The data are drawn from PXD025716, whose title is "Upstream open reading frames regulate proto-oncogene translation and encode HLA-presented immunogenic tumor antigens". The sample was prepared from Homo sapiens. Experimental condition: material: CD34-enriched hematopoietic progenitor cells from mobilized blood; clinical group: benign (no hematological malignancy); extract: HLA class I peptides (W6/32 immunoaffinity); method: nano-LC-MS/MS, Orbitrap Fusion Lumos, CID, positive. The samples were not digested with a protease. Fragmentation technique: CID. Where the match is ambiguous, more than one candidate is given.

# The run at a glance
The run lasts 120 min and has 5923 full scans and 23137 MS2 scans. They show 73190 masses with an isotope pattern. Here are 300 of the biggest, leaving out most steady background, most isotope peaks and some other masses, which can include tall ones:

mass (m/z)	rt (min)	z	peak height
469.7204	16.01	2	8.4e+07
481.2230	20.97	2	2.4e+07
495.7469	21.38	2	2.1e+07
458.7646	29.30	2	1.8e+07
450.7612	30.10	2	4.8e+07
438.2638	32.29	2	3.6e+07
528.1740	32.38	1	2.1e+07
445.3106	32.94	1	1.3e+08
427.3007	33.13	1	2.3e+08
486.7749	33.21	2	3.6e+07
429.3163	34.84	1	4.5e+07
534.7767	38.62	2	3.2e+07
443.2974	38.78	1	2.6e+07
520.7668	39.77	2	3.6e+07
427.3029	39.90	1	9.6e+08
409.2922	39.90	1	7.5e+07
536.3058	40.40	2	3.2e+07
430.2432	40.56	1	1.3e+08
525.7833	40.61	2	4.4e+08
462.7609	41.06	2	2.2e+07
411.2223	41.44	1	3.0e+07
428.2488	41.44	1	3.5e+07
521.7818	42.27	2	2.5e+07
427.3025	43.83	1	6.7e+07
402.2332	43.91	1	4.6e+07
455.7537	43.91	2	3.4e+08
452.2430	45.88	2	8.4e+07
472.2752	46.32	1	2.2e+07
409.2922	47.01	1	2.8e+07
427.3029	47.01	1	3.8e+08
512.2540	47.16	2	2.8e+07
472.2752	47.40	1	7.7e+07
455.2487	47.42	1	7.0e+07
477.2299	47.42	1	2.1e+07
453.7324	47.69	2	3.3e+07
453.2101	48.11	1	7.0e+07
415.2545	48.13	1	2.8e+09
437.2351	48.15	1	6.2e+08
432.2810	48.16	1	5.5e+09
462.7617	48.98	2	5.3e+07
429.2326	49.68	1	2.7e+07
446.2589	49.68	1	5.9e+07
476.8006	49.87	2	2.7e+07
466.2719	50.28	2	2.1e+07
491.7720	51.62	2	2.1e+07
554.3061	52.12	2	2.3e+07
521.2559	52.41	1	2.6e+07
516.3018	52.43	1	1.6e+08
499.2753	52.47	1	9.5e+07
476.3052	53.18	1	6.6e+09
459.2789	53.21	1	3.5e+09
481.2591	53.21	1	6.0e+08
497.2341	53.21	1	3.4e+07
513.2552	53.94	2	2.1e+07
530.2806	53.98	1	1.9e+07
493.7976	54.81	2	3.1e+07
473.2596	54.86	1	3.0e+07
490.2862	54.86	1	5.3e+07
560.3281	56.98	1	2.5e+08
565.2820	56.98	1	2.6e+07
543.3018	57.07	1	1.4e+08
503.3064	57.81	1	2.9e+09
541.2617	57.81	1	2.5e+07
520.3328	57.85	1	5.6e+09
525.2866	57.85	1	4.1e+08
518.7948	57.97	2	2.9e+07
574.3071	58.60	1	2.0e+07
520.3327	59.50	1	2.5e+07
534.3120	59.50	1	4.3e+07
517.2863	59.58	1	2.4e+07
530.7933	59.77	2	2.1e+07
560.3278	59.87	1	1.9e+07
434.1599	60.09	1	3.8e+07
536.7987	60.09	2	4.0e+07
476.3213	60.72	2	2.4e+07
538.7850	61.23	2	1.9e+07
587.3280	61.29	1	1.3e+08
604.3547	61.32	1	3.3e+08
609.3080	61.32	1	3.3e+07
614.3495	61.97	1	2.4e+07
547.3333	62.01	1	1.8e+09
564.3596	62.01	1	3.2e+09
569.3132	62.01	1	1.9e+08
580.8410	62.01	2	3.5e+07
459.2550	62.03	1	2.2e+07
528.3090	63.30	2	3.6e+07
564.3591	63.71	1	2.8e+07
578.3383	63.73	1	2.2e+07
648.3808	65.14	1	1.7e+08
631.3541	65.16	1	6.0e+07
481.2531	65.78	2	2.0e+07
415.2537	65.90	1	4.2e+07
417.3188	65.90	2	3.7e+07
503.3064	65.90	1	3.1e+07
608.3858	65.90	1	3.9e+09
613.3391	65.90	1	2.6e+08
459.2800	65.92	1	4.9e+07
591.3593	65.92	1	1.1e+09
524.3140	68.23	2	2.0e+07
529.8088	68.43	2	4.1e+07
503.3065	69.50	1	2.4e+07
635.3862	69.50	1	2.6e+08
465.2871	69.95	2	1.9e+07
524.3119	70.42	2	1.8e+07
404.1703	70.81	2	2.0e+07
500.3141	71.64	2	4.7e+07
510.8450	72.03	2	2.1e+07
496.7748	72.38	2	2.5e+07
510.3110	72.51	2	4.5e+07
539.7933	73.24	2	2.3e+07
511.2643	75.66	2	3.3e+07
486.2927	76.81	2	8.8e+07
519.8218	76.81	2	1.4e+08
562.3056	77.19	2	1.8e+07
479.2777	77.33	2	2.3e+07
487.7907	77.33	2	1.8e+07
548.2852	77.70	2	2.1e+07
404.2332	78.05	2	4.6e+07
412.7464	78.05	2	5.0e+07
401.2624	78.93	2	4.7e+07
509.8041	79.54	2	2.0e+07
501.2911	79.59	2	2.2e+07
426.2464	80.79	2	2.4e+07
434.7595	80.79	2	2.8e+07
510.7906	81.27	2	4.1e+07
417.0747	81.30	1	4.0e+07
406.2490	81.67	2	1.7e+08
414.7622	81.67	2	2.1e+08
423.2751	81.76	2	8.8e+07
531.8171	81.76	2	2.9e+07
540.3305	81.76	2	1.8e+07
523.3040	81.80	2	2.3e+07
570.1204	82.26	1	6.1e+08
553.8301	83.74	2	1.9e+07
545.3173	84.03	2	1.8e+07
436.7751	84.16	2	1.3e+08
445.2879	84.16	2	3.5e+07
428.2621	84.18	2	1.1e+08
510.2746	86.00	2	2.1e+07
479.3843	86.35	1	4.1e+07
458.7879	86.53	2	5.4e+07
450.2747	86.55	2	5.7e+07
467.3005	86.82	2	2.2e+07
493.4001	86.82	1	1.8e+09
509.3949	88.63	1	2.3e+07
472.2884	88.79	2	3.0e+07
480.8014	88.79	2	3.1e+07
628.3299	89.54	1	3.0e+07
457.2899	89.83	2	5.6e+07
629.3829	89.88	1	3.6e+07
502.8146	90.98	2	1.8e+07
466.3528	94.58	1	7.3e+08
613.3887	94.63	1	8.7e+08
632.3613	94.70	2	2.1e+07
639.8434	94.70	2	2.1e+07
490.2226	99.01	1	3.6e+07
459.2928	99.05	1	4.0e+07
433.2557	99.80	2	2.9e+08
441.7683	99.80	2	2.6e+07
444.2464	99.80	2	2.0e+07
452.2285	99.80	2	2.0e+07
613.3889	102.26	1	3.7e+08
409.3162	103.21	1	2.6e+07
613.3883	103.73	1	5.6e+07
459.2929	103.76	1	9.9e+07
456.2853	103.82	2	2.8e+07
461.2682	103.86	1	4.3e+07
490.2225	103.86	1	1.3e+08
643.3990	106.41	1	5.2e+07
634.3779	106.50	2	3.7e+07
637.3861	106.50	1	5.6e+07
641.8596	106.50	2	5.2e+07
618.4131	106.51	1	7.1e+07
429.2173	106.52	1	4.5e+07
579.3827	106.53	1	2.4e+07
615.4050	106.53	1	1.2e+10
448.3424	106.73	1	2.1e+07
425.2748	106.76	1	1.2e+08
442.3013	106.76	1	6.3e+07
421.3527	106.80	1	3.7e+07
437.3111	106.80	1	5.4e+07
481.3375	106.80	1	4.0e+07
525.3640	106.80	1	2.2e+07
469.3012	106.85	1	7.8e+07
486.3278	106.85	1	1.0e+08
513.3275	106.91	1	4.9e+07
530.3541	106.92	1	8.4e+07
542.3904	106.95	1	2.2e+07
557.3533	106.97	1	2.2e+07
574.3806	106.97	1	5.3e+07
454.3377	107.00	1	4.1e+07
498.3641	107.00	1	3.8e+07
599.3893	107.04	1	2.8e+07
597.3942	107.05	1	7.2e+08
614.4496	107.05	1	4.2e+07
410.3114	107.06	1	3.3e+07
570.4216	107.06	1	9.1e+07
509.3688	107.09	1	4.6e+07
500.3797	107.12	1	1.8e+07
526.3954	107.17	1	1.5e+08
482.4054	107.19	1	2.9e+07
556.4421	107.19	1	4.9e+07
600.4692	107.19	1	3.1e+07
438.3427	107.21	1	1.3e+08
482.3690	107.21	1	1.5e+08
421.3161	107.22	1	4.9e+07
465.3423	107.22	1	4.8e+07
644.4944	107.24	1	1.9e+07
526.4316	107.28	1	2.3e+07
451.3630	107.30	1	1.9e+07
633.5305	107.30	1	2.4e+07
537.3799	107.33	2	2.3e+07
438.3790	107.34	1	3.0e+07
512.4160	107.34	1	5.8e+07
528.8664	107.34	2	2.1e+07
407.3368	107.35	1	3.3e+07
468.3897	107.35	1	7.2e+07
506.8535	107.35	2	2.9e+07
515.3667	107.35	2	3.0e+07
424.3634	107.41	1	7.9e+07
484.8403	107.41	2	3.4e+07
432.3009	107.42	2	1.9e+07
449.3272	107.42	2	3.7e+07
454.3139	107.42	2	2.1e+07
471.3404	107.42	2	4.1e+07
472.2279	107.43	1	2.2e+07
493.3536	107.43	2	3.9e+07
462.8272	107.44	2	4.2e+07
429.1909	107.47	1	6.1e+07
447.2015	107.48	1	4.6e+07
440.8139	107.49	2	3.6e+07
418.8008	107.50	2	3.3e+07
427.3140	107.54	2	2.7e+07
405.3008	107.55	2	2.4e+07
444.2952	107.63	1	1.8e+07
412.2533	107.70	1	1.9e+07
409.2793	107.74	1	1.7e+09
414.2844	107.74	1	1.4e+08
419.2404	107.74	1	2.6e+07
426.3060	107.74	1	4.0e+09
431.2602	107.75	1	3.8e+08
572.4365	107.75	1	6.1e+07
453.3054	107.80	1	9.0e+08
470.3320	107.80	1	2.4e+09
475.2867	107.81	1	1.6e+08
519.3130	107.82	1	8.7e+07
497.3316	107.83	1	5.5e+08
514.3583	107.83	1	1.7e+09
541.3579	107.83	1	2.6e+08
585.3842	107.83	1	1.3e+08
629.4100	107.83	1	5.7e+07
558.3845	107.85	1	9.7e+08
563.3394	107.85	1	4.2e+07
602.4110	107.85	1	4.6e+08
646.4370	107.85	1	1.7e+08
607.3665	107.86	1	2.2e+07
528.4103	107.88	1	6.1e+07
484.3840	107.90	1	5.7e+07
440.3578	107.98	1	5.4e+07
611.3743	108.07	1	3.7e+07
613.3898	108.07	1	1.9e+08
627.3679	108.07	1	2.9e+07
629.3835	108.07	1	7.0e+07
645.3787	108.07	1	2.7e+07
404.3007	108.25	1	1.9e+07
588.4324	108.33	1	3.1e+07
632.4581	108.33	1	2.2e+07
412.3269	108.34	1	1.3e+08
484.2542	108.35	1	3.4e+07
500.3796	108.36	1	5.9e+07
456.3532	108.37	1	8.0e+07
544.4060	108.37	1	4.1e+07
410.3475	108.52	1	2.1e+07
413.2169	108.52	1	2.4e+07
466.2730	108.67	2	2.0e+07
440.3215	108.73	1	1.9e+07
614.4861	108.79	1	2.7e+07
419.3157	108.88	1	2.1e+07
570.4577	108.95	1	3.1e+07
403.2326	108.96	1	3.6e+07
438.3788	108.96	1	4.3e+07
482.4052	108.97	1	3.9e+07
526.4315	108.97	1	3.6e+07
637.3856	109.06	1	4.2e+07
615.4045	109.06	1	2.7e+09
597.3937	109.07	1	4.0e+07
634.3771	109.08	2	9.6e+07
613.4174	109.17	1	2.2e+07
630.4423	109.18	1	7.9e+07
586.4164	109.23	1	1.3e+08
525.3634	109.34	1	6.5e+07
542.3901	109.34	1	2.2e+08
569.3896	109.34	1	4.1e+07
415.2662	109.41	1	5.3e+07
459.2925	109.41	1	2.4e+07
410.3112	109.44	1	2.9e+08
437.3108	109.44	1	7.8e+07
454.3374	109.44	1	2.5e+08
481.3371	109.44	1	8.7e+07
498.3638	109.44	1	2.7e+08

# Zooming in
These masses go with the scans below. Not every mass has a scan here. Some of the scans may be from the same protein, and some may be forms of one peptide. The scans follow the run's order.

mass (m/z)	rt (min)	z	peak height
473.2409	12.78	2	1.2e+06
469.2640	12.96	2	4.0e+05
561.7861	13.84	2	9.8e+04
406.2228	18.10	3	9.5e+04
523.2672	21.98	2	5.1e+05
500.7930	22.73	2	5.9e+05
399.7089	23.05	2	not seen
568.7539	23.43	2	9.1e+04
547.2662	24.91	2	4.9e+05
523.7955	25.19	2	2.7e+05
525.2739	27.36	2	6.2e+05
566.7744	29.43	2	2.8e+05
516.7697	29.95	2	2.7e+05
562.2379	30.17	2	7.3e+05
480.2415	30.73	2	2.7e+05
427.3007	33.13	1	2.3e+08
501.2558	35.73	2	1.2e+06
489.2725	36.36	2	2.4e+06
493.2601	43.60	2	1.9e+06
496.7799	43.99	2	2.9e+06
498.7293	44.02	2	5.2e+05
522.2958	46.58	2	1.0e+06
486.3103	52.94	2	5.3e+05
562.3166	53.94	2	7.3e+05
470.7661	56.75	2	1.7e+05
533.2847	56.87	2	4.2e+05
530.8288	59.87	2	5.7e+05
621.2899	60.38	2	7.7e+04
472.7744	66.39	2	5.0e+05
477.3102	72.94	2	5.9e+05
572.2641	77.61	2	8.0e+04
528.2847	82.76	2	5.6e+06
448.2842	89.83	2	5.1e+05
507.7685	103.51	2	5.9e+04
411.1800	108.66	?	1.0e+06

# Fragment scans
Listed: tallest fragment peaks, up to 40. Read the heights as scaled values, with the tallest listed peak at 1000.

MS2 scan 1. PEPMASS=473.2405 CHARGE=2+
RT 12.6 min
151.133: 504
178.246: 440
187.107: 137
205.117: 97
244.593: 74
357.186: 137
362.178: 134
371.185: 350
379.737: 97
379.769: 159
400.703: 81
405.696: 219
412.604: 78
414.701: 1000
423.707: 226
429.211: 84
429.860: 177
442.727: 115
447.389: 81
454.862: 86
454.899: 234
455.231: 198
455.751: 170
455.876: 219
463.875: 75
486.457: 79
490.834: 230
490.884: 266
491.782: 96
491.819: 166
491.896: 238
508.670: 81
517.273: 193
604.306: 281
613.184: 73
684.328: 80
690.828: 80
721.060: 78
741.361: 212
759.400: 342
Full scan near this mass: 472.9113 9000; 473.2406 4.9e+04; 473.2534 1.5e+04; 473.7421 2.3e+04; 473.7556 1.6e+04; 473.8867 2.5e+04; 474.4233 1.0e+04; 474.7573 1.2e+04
Fragment assignments:
  187.107 y2-H2O
  205.117 y2
  362.178 b7-H2O^2
  371.185 b7^2
  405.696 b8-H2O^2
  414.701 b8^2
  429.211 y4
  517.273 b5
  604.306 b6
  684.328 y7-H2O
  741.361 b7
Peptide: SRSSVSHSV (probable)
From: ADP-ribosylation factor GTPase-activating protein 2 (ARFGAP2, Q8N6H7)

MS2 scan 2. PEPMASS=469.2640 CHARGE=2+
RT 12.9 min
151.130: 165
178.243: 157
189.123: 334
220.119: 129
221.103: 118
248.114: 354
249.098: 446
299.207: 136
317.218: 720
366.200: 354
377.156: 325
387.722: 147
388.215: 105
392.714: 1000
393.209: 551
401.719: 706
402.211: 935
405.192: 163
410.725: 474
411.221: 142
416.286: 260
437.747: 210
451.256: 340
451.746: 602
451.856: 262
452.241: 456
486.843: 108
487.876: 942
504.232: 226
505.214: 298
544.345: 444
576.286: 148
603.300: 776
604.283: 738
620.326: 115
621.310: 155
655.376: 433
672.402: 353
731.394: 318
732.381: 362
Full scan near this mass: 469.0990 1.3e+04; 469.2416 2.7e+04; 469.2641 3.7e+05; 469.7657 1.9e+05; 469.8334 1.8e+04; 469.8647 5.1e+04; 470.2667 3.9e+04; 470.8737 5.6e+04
Fragment assignments:
  189.123 y2
  248.114 b2-H2O
  249.098 b2-NH3
  299.207 y3-H2O
  317.218 y3
  366.200 b7-H2O^2
  377.156 b3-NH3
  401.719 b8-H2O^2
  402.211 b8-NH3^2
  410.725 b8^2
  416.286 y4
  504.232 b5-H2O
  505.214 b5-NH3
  544.345 y6
  603.300 b6-H2O
  604.283 b6-NH3
  621.310 b6
  655.376 y7-NH3
  672.402 y7
  731.394 b7-H2O
  732.381 b7-NH3
Peptide: QHQGAVKAV (secure)
From: Cell division cycle protein 20 homolog (CDC20, Q12834)

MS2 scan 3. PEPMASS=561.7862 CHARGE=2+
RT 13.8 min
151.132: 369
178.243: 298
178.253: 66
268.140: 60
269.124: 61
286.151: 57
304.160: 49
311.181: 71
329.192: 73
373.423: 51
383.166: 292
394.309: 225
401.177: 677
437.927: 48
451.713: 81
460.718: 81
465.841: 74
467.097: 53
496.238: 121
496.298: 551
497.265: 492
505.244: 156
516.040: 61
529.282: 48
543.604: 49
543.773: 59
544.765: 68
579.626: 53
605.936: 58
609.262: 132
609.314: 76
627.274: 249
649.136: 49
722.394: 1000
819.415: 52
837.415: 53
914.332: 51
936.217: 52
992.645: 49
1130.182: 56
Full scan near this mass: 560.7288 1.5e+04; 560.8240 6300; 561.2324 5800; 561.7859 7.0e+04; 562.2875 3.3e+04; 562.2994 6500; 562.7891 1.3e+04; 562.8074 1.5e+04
Fragment assignments:
  268.140 b2-H2O
  269.124 b2-NH3
  286.151 b2
  383.166 b3-H2O
  401.177 b3
  451.713 b7-H2O^2
  460.718 b7^2
  496.238 b8^2
  496.298 y4
  497.265 y8^2
  609.262 b5-H2O
  627.274 b5
  722.394 y6
  819.415 y7-H2O
  837.415 y7
Peptide: ERDPEHRAL (secure)
From: Vitamin K epoxide reductase complex subunit 1-like protein 1 (VKORC1L1, Q8N0U8)

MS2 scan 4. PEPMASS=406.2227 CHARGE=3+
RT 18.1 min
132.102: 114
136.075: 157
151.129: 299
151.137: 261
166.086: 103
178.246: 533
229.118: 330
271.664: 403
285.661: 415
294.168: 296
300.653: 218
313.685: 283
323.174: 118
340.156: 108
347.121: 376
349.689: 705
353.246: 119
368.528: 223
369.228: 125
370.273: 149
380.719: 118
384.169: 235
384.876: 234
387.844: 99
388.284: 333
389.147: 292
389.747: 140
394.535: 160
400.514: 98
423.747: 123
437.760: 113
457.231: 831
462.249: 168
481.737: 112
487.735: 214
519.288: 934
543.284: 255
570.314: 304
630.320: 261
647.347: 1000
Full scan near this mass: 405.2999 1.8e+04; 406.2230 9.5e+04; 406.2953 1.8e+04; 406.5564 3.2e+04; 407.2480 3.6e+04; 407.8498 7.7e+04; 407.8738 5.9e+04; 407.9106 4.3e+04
Fragment assignments:
  132.102 y1
  136.075 Imm-Y
  229.118 b3^2
  285.661 b4^2
  294.168 b2
  349.689 b5^2
  380.719 y7^2
  457.231 b3
  462.249 y8^2
  519.288 y5
  543.284 b9^2
  570.314 b4
  630.320 y6-NH3
  647.347 y6
Peptide: RHYLQGRSSI (secure)
From: Plectin (PLEC, Q15149)

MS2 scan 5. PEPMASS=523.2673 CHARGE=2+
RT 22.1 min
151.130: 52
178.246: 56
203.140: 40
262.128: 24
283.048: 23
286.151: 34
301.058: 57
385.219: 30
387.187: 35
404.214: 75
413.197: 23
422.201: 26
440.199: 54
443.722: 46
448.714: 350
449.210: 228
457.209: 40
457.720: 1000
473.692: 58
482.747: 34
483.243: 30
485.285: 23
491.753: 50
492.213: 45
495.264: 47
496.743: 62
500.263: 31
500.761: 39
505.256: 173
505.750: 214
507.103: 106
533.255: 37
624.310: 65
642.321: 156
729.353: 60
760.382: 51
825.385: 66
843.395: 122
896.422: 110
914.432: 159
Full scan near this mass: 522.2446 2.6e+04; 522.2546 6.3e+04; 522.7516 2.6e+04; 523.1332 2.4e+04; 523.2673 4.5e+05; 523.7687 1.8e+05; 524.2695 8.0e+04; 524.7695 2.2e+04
Fragment assignments:
  203.140 y2
  286.151 b2
  385.219 b3
  387.187 y4-NH3
  404.214 y4
  413.197 b7-H2O^2
  422.201 b7^2
  448.714 b8-H2O^2
  449.210 b8-NH3^2
  457.720 b8^2
  495.264 b4-H2O
  533.255 y5
  624.310 b5-H2O
  642.321 b5
  729.353 b6
  760.382 y7
  825.385 b7-H2O
  843.395 b7
  896.422 b8-H2O
  914.432 b8
Peptide: ERVQESNAL (secure)
From: Outer kinetochore KNL1 complex subunit KNL1 (KNL1, Q8NG31)

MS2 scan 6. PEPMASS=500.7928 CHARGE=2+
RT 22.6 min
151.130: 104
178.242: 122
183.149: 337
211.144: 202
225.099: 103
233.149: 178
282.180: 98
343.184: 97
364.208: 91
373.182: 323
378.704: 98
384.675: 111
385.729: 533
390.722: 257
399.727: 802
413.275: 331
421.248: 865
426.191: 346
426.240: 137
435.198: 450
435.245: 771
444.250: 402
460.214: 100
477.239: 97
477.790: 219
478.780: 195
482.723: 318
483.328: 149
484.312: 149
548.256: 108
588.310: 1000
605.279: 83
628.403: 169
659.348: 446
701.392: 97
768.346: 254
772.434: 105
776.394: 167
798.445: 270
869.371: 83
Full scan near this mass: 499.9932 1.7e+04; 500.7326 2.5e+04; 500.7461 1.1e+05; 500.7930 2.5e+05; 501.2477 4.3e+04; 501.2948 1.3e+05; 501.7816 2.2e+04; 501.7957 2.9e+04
Fragment assignments:
  282.180 internal PIA
  343.184 b6^2
  373.182 b3
  390.722 b7-H2O^2
  399.727 b7^2
  413.275 y4
  426.240 b8-H2O^2
  435.245 b8^2
  460.214 b4
  588.310 b5
  628.403 y6
  798.445 b7
Peptide: TRDSKPIAL (secure)
From: Cyclin-dependent kinase 12 (CDK12, Q9NYV4)
Probably co-isolated: SHSHVGYTL (2+, m/z 500.75): b2 225.099, y2 233.149, b5 548.256, b6 605.279, b7 768.346, y7 776.394

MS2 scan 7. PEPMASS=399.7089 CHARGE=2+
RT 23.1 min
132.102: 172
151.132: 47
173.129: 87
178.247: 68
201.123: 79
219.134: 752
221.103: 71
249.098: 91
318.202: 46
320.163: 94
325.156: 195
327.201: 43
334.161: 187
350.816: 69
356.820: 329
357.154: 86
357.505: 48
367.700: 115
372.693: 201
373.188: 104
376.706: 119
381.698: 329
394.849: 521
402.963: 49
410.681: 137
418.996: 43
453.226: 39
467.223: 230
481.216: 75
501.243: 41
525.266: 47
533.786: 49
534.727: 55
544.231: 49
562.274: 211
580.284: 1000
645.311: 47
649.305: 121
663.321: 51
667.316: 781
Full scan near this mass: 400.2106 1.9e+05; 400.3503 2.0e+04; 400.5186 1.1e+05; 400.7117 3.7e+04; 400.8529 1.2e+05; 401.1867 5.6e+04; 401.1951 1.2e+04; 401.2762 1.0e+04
Fragment assignments:
  132.102 y1
  201.123 y2-H2O
  219.134 y2
  318.202 y3
  325.156 b8-H2O^2
  334.161 b8^2
  481.216 b6
  562.274 b7-H2O
  580.284 b7
  649.305 b8-H2O
  667.316 b8
Peptide: AHGAGSVSL (probable)
From: ADP-ribosylation factor GTPase-activating protein 2 (ARFGAP2, Q8N6H7)

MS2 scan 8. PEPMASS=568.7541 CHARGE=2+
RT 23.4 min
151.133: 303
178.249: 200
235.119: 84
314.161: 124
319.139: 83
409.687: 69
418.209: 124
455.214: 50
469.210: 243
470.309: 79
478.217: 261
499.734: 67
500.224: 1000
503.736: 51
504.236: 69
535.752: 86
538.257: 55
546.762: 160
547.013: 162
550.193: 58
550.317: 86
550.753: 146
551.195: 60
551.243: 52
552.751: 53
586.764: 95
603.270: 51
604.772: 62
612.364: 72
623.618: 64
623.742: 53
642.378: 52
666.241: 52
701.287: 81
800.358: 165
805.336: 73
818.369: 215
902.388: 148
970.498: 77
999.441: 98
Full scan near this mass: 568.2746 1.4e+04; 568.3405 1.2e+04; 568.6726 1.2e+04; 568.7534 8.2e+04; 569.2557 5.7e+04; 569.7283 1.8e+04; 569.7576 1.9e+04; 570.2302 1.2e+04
Fragment assignments:
  235.119 b2
  314.161 b3-H2O
  319.139 y2
  409.687 b7^2
  418.209 y3
  469.210 b8-H2O^2
  478.217 b8^2
  500.224 y8^2
  701.287 b6-H2O
  800.358 b7-H2O
  805.336 y6
  818.369 b7
  902.388 y7
  999.441 y8
Peptide: HPPEEEVHY (secure)
From: Msx2-interacting protein (SPEN, Q96T58)

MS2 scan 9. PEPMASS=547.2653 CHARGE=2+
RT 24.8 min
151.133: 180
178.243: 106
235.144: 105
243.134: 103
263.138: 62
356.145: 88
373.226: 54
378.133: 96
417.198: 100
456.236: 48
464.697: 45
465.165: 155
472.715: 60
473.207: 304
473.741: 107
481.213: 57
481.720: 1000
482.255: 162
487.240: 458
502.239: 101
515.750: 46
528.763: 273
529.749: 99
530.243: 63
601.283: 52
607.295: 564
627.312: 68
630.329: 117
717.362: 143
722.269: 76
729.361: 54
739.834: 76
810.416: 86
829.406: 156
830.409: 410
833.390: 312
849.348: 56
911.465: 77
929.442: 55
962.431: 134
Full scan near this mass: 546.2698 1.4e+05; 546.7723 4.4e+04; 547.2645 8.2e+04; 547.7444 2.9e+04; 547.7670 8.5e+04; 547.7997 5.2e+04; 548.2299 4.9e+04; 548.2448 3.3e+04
Fragment assignments:
  243.134 y2-H2O
  356.145 internal PEE
  417.198 b7^2
  472.715 b8-H2O^2
  473.207 b8-NH3^2
  481.720 b8^2
  487.240 y4
  601.283 y5
  607.295 b5
  833.390 b7
  962.431 b8
Peptide: IHNQNPEEL (secure)
From: Bridging integrator 2 (BIN2, Q9UBW5)

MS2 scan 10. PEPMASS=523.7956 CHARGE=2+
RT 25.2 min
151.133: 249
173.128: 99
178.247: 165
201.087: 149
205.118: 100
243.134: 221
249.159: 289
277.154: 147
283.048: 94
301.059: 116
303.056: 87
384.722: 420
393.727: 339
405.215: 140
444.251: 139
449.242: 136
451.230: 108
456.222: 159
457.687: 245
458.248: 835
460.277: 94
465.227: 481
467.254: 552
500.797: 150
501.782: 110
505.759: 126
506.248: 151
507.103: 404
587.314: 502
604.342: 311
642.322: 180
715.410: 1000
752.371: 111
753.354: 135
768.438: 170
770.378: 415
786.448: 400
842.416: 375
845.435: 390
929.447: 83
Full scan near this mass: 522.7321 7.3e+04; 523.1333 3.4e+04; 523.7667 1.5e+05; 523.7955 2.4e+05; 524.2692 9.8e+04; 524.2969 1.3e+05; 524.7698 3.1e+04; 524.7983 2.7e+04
Fragment assignments:
  201.087 internal AE
  243.134 y2-H2O
  384.722 b7-H2O^2
  393.727 b7^2
  449.242 b8-H2O^2
  456.222 b4-H2O
  458.248 b8^2
  460.277 y4
  587.314 b5
  715.410 b6
  768.438 b7-H2O
  786.448 b7
Peptide: TRESLKAEL (secure)
From: Structural maintenance of chromosomes protein 3 (SMC3, Q9UQE7)

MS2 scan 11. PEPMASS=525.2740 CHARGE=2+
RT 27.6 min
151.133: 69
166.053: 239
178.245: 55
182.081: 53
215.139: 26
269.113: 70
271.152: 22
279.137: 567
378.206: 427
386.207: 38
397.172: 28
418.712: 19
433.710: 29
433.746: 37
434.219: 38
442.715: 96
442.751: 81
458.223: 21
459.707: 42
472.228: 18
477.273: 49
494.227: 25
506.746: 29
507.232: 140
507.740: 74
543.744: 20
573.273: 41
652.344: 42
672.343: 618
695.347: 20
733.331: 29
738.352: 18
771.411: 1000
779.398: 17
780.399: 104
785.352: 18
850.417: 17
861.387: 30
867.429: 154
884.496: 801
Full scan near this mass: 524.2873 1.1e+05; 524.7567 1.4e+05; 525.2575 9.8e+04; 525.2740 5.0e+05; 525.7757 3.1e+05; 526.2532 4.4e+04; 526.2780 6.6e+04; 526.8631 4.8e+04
Fragment assignments:
  166.053 y1
  215.139 y2-CH4SO
  271.152 b2
  279.137 y2
  378.206 y3
  386.207 b7^2
  433.746 b8-H2O^2
  442.751 b8^2
  472.228 b4
  477.273 y4
  573.273 b5
  672.343 b6
  771.411 b7
  779.398 y7
  884.496 b8
Peptide: NRSNTVVIM[Oxidation] (secure)
From: WD40 repeat-containing protein SMU1 (SMU1, Q2TAY7)

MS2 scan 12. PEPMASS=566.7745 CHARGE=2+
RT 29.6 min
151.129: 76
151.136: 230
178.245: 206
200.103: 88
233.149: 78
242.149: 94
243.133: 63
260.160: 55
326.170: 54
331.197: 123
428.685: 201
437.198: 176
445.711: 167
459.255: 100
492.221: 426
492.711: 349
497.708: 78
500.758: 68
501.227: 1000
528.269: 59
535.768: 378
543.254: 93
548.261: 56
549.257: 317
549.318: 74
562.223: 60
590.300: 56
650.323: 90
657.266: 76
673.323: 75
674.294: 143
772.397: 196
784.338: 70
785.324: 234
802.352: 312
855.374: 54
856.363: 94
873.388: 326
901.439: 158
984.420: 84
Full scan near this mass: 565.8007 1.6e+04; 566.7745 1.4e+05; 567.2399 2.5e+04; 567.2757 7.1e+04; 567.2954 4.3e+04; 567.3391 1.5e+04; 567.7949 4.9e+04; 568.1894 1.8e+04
Fragment assignments:
  200.103 internal QA
  242.149 y2-H2O
  243.133 y2-NH3
  260.160 y2
  331.197 y3
  428.685 b7-NH3^2
  437.198 b7^2
  459.255 y4
  492.221 b8-H2O^2
  492.711 b8-NH3^2
  501.227 b8^2
  543.254 b4
  590.300 y5
  657.266 b5-NH3
  674.294 b5
  784.338 b6-H2O
  785.324 b6-NH3
  802.352 b6
  855.374 b7-H2O
  856.363 b7-NH3
  873.388 b7
  984.420 b8-NH3
Peptide: QREEMQAQL (secure)
From: SUN domain-containing protein 2 (SUN2, Q9UH99)

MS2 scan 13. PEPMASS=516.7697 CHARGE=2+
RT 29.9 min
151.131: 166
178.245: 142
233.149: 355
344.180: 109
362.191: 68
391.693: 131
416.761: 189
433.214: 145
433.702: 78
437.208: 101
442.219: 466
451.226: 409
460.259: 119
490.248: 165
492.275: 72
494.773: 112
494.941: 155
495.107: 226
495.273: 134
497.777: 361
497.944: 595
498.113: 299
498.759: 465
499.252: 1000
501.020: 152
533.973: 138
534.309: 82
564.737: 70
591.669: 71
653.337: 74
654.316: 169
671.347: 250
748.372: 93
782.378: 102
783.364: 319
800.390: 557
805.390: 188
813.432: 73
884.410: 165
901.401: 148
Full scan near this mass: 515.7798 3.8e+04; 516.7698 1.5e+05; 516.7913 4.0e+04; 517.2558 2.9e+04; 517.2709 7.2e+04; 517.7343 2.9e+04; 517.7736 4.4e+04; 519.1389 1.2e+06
Fragment assignments:
  233.149 y2
  344.180 y3-H2O
  362.191 y3
  391.693 b7-H2O^2
  442.219 b8-H2O^2
  451.226 b8^2
  653.337 b6-H2O
  654.316 b6-NH3
  671.347 b6
  748.372 y7
  782.378 b7-H2O
  783.364 b7-NH3
  800.390 b7
  884.410 b8-NH3
Peptide: QREGSIETL (secure)
From: BCAS3 microtubule associated cell migration factor (BCAS3, Q9H6U6)

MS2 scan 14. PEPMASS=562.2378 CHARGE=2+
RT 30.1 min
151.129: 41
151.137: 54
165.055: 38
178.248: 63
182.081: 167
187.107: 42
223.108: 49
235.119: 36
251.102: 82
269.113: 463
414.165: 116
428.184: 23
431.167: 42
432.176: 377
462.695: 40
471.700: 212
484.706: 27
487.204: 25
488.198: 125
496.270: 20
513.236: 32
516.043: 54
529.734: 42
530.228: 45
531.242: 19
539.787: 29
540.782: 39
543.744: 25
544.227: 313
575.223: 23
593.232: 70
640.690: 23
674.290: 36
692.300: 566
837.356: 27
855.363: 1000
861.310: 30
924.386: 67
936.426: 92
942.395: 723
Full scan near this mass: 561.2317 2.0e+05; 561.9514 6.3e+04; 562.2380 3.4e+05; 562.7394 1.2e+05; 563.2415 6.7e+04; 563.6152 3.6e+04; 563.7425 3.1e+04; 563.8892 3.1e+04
Fragment assignments:
  182.081 y1
  235.119 b2
  251.102 y2-H2O
  269.113 y2
  414.165 y3-H2O
  428.184 b7^2
  432.176 y3
  462.695 b8-H2O^2
  471.700 b8^2
  513.236 y4-H2O
  531.242 y4
  575.223 b5-H2O
  593.232 b5
  674.290 b6-H2O
  692.300 b6
  837.356 b7-H2O
  855.363 b7
  924.386 b8-H2O
  942.395 b8
Peptide: HPENDVYSY (secure)
From: Hemogen (HEMGN, Q9BXL5)

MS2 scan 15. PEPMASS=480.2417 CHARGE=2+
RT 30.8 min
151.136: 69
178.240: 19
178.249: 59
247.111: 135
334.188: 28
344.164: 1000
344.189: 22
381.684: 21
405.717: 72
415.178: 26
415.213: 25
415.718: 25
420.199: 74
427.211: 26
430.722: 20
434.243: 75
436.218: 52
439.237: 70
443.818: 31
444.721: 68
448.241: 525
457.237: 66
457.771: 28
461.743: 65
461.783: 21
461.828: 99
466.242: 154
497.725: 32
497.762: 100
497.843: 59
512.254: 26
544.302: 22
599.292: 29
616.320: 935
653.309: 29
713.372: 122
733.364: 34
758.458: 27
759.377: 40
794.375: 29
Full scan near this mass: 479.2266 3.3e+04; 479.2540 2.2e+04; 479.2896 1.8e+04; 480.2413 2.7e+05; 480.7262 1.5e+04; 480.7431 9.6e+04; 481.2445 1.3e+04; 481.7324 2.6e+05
Fragment assignments:
  247.111 y2
  334.188 b3
  344.164 y3
  405.717 b8^2
  420.199 internal HNPA
  512.254 y5
  599.292 b6-NH3
  616.320 b6
  713.372 b7
Peptide: VPHNPAPPM (secure)
From: Interferon-induced transmembrane protein 2 (IFITM2, Q01629)

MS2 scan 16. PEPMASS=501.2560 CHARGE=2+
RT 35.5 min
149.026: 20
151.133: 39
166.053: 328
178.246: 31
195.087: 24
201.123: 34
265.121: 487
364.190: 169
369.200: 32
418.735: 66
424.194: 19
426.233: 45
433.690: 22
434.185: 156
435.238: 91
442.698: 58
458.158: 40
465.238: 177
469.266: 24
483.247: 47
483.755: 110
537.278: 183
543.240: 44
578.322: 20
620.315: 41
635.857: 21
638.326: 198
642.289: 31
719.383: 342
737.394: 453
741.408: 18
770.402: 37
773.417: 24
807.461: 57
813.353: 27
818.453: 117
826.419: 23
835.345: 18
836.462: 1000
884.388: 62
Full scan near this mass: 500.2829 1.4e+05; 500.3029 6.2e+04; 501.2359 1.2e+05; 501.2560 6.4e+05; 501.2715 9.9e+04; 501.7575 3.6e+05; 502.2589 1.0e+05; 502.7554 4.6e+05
Fragment assignments:
  166.053 y1
  201.123 y2-CH4SO
  265.121 y2
  364.190 y3
  369.200 b7^2
  418.735 b8^2
  424.194 b4
  465.238 y4
  537.278 b5
  578.322 y5
  620.315 b6-H2O
  638.326 b6
  719.383 b7-H2O
  737.394 b7
  818.453 b8-H2O
  836.462 b8
Peptide: NHTALTVVM[Oxidation] (secure)
From: Trifunctional purine biosynthetic protein adenosine-3 (GART, P22102)

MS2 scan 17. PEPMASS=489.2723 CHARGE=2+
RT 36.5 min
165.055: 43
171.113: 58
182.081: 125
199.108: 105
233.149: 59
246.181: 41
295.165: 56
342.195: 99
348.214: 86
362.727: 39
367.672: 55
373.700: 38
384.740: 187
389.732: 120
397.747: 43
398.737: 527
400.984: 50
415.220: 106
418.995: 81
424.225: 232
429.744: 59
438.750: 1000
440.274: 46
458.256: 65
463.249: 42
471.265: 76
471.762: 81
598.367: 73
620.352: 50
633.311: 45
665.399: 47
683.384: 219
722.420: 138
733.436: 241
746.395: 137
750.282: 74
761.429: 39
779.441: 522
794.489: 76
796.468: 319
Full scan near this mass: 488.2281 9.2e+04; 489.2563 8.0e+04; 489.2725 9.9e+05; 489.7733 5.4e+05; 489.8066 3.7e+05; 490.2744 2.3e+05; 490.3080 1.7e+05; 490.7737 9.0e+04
Fragment assignments:
  171.113 a2
  182.081 y1
  199.108 b2
  295.165 y2
  342.195 b7^2
  389.732 b8-H2O^2
  398.737 b8^2
  429.744 y8-H2O^2
  438.750 y8^2
  665.399 y5
  683.384 b7
  722.420 y6
  761.429 y7-H2O
  779.441 y7
  796.468 b8
Peptide: TPGGTRIIY (secure)
From: Eukaryotic translation initiation factor 4E-binding protein 2 (EIF4EBP2, Q13542) (or a close relative)

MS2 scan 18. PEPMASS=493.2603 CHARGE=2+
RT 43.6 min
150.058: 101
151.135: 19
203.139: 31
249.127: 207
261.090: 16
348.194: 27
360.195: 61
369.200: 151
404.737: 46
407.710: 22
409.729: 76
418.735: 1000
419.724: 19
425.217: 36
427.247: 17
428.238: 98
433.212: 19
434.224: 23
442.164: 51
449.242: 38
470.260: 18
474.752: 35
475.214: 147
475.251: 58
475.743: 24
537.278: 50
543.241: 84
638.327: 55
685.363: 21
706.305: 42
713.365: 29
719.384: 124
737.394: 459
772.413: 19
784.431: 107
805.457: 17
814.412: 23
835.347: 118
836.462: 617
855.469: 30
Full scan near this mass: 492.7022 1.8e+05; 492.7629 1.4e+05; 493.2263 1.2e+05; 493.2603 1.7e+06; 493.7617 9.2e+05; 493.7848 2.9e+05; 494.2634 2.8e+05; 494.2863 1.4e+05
Relative to scan 16, this peptide measures about 15.99 Da lighter. Recurring here: that scan's b5, b6, b7, b7^2, b8 and b8^2. Shifted by that mass: scan 16's y1 to 150.058, y2 to 249.127, y3 to 348.194, y4 to 449.242.
Fragment assignments:
  150.058 y1
  249.127 y2
  348.194 y3
  360.195 b7-H2O^2
  369.200 b7^2
  409.729 b8-H2O^2
  418.735 b8^2
  449.242 y4
  537.278 b5
  638.327 b6
  719.384 b7-H2O
  737.394 b7
  836.462 b8
Peptide: NHTALTVVM (secure)
From: Trifunctional purine biosynthetic protein adenosine-3 (GART, P22102)

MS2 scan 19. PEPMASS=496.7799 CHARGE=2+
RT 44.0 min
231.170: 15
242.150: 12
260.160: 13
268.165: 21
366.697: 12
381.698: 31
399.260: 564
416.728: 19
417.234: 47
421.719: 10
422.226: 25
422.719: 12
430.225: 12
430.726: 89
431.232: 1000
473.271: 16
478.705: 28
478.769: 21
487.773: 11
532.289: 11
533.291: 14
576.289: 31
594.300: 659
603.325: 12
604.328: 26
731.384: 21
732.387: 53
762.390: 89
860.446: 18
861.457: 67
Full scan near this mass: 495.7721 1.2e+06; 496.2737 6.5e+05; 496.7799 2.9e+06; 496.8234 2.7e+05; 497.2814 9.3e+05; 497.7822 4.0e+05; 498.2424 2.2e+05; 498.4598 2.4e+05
Fragment assignments:
  231.170 y2
  268.165 internal PAV
  381.698 b7^2
  399.260 y4
  422.226 b8-H2O^2
  422.719 b8-NH3^2
  431.232 b8^2
  487.773 p-H2O^2
  576.289 b5-H2O
  594.300 b5
  762.390 b7
  861.457 b8
Peptide: HQQSIPAVL (probable)
From: V-type proton ATPase subunit F (ATP6V1F, Q16864)

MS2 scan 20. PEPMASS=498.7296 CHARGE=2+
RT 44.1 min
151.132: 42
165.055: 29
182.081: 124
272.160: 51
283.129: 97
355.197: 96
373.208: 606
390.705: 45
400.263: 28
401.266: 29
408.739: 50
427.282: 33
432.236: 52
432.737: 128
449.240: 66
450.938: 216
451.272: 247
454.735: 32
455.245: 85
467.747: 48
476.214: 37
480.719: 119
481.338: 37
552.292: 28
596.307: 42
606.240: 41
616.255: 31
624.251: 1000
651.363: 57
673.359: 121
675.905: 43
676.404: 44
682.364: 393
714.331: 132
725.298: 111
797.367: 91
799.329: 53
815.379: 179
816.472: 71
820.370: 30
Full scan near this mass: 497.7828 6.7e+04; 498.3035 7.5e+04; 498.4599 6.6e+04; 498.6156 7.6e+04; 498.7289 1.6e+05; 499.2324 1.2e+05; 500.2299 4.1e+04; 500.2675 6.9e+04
Fragment assignments:
  182.081 y1
  272.160 b3
  283.129 y2
  355.197 b4-H2O
  373.208 b4
  606.240 y5-H2O
  624.251 y5
  714.331 b7
  725.298 y6
  797.367 b8-H2O
  815.379 b8
  820.370 y7-H2O
Peptide: SALTPDETY (secure)
From: Albumin (ALB, P02769, Bos taurus), a common contaminant

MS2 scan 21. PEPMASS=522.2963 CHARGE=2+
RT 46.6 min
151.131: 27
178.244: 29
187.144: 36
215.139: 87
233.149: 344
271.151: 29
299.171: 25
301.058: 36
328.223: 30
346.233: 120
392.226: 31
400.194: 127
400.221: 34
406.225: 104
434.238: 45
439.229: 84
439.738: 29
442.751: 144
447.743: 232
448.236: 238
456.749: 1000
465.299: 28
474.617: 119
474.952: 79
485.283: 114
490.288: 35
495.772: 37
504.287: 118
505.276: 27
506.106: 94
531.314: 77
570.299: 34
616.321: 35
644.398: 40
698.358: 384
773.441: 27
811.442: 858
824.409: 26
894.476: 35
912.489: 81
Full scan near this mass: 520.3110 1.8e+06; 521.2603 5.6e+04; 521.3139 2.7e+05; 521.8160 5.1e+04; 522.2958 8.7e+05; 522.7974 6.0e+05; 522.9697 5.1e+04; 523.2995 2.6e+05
Fragment assignments:
  215.139 y2-H2O
  233.149 y2
  271.151 b2
  299.171 internal IGQ
  328.223 y3-H2O
  346.233 y3
  400.194 b3
  400.221 internal GQIT
  406.225 b7^2
  447.743 b8-H2O^2
  448.236 b8-NH3^2
  456.749 b8^2
  531.314 y5
  570.299 b5
  644.398 y6
  698.358 b6
  773.441 y7
  811.442 b7
  894.476 b8-H2O
  912.489 b8
Peptide: NREIGQITL (secure)
From: SH3 and cysteine-rich domain-containing protein 3 (STAC3, Q96MF2)

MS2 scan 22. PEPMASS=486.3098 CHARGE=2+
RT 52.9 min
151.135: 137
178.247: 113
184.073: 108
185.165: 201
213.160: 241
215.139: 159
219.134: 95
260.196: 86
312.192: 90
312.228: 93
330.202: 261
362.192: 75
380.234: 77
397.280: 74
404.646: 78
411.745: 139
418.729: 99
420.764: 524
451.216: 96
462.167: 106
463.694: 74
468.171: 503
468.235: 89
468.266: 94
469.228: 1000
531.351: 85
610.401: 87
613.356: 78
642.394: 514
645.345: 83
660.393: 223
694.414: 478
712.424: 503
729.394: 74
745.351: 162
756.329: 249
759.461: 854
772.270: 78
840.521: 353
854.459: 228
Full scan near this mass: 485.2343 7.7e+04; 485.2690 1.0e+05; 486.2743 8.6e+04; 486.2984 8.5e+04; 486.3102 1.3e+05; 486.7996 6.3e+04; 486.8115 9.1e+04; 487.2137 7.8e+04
Fragment assignments:
  185.165 a2
  213.160 b2
  260.196 y2
  312.228 b3
  380.234 y7^2
  420.764 b8^2
  531.351 y5
  613.356 b6
  660.393 y6
  694.414 b7-H2O
  712.424 b7
  759.461 y7
  840.521 b8
Peptide: VLVEATVKL (secure)
From: SH3 domain-binding protein 5 (SH3BP5, O60239)

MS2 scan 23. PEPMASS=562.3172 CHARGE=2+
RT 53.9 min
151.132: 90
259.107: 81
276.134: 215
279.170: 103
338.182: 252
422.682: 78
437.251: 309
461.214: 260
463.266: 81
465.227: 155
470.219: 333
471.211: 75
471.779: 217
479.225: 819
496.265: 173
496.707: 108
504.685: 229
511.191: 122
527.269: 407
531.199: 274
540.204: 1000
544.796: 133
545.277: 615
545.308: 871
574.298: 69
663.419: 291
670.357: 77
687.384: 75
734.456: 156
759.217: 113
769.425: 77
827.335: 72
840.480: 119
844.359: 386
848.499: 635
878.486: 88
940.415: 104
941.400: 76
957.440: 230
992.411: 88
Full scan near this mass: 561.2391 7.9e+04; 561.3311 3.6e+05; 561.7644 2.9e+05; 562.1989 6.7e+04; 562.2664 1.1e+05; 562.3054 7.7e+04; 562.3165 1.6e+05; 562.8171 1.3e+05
Fragment assignments:
  259.107 b2-NH3
  276.134 b2
  338.182 y2
  437.251 y3
  461.214 b4
  463.266 b8-NH3^2
  471.779 b8^2
  574.298 b5
  663.419 y5
  670.357 b6-NH3
  687.384 b6
  734.456 y6
  769.425 b7-NH3
  848.499 y7
Peptide: FQNALIVRY (uncertain); or FQNALLVRY (outside chance)
From: Albumin (ALB, P02769, Bos taurus), a common contaminant

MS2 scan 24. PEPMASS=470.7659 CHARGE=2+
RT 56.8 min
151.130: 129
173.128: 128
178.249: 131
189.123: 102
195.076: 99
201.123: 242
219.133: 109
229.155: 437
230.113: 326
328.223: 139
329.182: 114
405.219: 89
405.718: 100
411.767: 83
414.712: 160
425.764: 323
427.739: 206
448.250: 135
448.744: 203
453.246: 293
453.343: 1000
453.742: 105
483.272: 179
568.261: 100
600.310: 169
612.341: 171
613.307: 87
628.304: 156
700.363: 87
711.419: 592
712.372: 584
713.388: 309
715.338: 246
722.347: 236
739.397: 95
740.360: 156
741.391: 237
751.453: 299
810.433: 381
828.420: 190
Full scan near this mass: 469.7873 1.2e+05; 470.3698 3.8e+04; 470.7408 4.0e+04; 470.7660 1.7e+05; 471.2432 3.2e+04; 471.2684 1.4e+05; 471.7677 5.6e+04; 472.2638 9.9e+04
Fragment assignments:
  229.155 y2
  230.113 b2
  328.223 y3
  329.182 b3
  405.219 b7^2
  483.272 internal VFHV
  613.307 b5
  711.419 y6
  712.372 b6
Peptide: TQVFHVPL (probable)
From: Vigilin (HDLBP, Q00341)

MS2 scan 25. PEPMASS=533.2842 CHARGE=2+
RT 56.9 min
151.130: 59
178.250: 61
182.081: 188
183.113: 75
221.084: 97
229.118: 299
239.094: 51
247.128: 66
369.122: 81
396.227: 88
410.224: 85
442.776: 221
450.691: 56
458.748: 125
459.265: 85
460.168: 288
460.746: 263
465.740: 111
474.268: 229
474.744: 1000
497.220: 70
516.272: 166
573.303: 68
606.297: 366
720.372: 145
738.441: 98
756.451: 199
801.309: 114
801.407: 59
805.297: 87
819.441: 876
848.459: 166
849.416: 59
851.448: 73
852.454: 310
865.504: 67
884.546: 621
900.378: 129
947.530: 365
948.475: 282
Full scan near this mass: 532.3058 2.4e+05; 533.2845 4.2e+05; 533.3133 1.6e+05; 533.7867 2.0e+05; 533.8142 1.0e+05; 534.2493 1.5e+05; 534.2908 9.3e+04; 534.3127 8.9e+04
Fragment assignments:
  229.118 y2-H2O
  247.128 y2
  410.224 b7^2
  465.740 b8-H2O^2
  474.744 b8^2
  573.303 b5
  720.372 b6
  819.441 b7
  948.475 b8
Peptide: FPKAEFVEV (secure)
From: Albumin (ALB, P02769, Bos taurus), a common contaminant

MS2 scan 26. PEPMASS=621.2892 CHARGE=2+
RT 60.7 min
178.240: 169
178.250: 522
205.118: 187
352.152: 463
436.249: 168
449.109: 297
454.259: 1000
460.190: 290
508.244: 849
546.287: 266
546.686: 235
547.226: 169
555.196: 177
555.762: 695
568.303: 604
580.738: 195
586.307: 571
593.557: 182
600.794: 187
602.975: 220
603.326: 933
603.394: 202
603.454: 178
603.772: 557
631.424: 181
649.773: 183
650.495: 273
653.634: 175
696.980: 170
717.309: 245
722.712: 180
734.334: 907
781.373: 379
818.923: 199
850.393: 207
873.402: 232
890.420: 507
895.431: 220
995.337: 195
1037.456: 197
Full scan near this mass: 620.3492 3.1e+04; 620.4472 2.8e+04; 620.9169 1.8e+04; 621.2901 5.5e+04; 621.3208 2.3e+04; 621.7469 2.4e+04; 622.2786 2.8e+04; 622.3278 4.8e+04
Fragment assignments:
  205.118 y2
  352.152 y3
  508.244 y5
  717.309 b6-NH3
  734.334 b6
  850.393 y8
  873.402 b8-NH3
  890.420 b8
  1037.456 b9
Peptide: YVEDNLGVM[Oxidation]SV (probable)
From: Cytosolic Fe-S cluster assembly factor NUBP1 (NUBP1, P53384)

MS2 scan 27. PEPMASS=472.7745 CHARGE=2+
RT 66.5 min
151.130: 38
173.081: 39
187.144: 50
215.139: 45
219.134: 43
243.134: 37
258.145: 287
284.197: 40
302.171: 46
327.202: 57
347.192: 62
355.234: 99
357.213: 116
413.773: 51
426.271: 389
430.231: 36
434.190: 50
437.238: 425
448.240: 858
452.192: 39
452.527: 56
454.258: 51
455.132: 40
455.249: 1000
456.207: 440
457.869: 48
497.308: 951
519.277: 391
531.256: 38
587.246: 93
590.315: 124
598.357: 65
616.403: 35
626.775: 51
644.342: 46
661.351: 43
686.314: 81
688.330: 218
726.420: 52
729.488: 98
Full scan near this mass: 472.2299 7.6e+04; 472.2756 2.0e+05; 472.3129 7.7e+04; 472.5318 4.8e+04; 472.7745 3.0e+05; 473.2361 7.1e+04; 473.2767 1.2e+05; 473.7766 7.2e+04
Fragment assignments:
  219.134 y2
  284.197 b3
  327.202 internal LAAA
  347.192 y3
  355.234 b4
  426.271 b5
  430.231 y4-H2O
  448.240 y4
  497.308 b6
  519.277 y5
  590.315 y6
  598.357 b7
  661.351 y7
  726.420 b8
Peptide: GLLAAATQSL (secure)
From: Matrin-3 (MATR3, P43243)

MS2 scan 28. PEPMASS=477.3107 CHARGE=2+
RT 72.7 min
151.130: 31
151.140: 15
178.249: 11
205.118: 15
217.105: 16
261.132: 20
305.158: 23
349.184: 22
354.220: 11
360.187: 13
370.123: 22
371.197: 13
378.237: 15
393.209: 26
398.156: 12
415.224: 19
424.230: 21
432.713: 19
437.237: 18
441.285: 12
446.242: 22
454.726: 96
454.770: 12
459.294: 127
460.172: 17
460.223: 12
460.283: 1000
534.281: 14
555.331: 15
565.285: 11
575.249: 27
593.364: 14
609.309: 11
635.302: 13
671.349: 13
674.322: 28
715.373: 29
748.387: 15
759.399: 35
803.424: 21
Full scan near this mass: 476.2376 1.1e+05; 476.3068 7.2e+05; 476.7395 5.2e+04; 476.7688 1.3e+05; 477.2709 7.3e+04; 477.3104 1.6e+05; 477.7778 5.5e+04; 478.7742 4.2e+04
Fragment assignments: none
Peptide: unidentified

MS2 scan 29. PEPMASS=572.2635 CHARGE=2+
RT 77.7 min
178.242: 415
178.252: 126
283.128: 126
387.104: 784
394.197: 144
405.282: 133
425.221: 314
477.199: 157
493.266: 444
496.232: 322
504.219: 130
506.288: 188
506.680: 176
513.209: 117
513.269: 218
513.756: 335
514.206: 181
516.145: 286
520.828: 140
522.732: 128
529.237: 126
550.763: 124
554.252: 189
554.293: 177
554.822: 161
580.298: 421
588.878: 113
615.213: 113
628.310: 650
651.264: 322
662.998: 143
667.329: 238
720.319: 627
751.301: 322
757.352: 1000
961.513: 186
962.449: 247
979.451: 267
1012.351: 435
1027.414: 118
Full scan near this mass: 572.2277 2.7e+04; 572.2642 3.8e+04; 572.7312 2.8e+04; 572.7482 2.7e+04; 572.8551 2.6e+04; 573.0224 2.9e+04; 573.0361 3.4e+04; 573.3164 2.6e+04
Fragment assignments:
  283.128 y2
  477.199 b4
  493.266 y4
  580.298 y5
  651.264 b6
  667.329 y6
  962.449 b9
Peptide: DFDVSSPLTY (secure)
From: DNA replication licensing factor MCM4 (MCM4, P33991)

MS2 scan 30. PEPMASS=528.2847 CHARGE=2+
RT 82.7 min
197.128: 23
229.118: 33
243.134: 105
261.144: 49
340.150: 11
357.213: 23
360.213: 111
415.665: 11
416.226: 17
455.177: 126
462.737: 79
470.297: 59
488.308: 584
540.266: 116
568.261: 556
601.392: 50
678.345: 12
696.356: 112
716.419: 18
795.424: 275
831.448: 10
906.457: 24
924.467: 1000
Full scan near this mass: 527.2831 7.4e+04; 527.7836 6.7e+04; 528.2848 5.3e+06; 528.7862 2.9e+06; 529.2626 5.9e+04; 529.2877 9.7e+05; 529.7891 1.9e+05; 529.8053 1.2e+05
Fragment assignments:
  197.128 a2
  229.118 internal LD
  243.134 y2-H2O
  261.144 y2
  340.150 b3
  357.213 internal DLK
  360.213 y3
  416.226 y7^2
  455.177 b4
  462.737 b8^2
  470.297 y4-H2O
  488.308 y4
  540.266 a5
  568.261 b5
  601.392 y5
  678.345 b6-H2O
  696.356 b6
  716.419 y6
  795.424 b7
  831.448 y7
  906.457 b8-H2O
  924.467 b8
Peptide: [Gln->pyro-Glu]-QLDDLKVEL (secure)
From: Large ribosomal subunit protein uL29 (RPL35, P42766)

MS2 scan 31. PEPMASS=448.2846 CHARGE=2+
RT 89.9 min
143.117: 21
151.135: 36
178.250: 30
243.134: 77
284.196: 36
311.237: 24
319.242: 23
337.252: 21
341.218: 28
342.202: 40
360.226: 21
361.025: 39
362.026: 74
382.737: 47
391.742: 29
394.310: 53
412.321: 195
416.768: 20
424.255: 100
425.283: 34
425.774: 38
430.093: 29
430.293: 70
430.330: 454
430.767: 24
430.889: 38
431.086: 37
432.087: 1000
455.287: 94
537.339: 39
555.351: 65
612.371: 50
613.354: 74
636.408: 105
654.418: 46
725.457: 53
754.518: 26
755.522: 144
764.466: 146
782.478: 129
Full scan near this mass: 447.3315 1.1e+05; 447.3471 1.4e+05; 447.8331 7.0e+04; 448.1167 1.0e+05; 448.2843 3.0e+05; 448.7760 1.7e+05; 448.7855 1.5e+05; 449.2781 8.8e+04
Fragment assignments:
  143.117 a2
  284.196 b3
  341.218 b4
  342.202 y3-NH3
  537.339 b6
  555.351 y5
  612.371 y6
  725.457 y7
  764.466 b8
  782.478 y8
Peptide: IGIGPVLNI (secure)
From: Trimethyllysine dioxygenase, mitochondrial (TMLHE, Q9NVH6)

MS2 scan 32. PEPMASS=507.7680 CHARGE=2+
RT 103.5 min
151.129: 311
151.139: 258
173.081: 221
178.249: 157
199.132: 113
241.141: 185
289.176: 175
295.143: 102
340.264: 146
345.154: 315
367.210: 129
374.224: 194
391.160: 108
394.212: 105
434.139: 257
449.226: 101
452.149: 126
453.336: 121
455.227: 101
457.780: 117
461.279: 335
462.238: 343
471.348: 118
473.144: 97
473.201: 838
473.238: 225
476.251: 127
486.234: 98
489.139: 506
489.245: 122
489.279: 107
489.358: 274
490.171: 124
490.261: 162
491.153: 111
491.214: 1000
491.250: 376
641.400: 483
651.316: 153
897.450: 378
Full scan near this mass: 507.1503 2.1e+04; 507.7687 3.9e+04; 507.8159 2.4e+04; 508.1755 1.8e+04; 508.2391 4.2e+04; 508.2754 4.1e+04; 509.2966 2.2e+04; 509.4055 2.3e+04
Fragment assignments:
  486.234 b5-H2O
  651.316 b6
  897.450 b8
Peptide: ALDGFFFVV (favoured); or AFFTSPFVV (outside chance)
From: Nuclear receptor coactivator 1 (NCOA1, Q15788) (or a close relative), if the peptide is right

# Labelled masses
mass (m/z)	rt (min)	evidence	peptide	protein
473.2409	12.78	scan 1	SRSSVSHSV	ARFGAP2
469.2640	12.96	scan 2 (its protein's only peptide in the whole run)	QHQGAVKAV	CDC20 (rests on one peptide)
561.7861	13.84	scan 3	ERDPEHRAL	VKORC1L1
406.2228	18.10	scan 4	RHYLQGRSSI	PLEC
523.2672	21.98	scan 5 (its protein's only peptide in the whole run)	ERVQESNAL	KNL1 (rests on one peptide)
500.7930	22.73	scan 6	TRDSKPIAL	CDK12
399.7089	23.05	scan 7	AHGAGSVSL	ARFGAP2
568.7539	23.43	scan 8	HPPEEEVHY	SPEN
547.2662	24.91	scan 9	IHNQNPEEL	BIN2
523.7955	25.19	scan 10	TRESLKAEL	SMC3
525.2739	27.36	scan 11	NRSNTVVIM[Oxidation]	SMU1
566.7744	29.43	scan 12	QREEMQAQL	SUN2
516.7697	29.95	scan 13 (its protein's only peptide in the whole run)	QREGSIETL	BCAS3 (rests on one peptide)
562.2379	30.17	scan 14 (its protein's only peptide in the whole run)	HPENDVYSY	HEMGN (rests on one peptide)
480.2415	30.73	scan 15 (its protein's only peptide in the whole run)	VPHNPAPPM	IFITM2 (rests on one peptide)
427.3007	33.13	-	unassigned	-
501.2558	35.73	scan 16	NHTALTVVM[Oxidation]	GART
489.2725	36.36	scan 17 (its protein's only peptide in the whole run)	TPGGTRIIY	EIF4EBP2 (or a close relative) (rests on one peptide)
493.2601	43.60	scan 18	NHTALTVVM	GART
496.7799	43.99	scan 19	HQQSIPAVL	ATP6V1F
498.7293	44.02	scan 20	SALTPDETY	ALB of Bos taurus, a contaminant
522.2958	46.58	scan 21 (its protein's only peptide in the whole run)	NREIGQITL	STAC3 (rests on one peptide)
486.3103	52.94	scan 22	VLVEATVKL	SH3BP5
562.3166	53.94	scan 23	FQNALIVRY (I or L uncertain)	ALB of Bos taurus, a contaminant
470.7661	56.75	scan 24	TQVFHVPL	HDLBP
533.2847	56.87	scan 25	FPKAEFVEV	ALB of Bos taurus, a contaminant
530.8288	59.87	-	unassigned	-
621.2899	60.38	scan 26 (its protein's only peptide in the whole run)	YVEDNLGVM[Oxidation]SV	NUBP1 (rests on one peptide)
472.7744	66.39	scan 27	GLLAAATQSL	MATR3
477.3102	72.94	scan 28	unassigned	-
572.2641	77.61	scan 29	DFDVSSPLTY	MCM4
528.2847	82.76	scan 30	[Gln->pyro-Glu]-QLDDLKVEL	RPL35
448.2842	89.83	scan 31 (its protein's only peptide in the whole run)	IGIGPVLNI	TMLHE (rests on one peptide)
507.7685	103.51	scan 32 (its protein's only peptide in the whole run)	ALDGFFFVV (uncertain)	NCOA1 (or a close relative), if the peptide is right (rests on one peptide)
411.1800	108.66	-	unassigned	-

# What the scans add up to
- Scans 1 and 7: 2 peptides of ADP-ribosylation factor GTPase-activating protein 2 (ARFGAP2, Q8N6H7). These scans cover residues 312-320 and 472-480 of its 521 residues.
- Scans 20, 23 and 25: 3 peptides of Albumin (ALB, P02769, Bos taurus), a common contaminant. These scans cover residues 246-254, 426-434 and 512-520 of its 607 residues.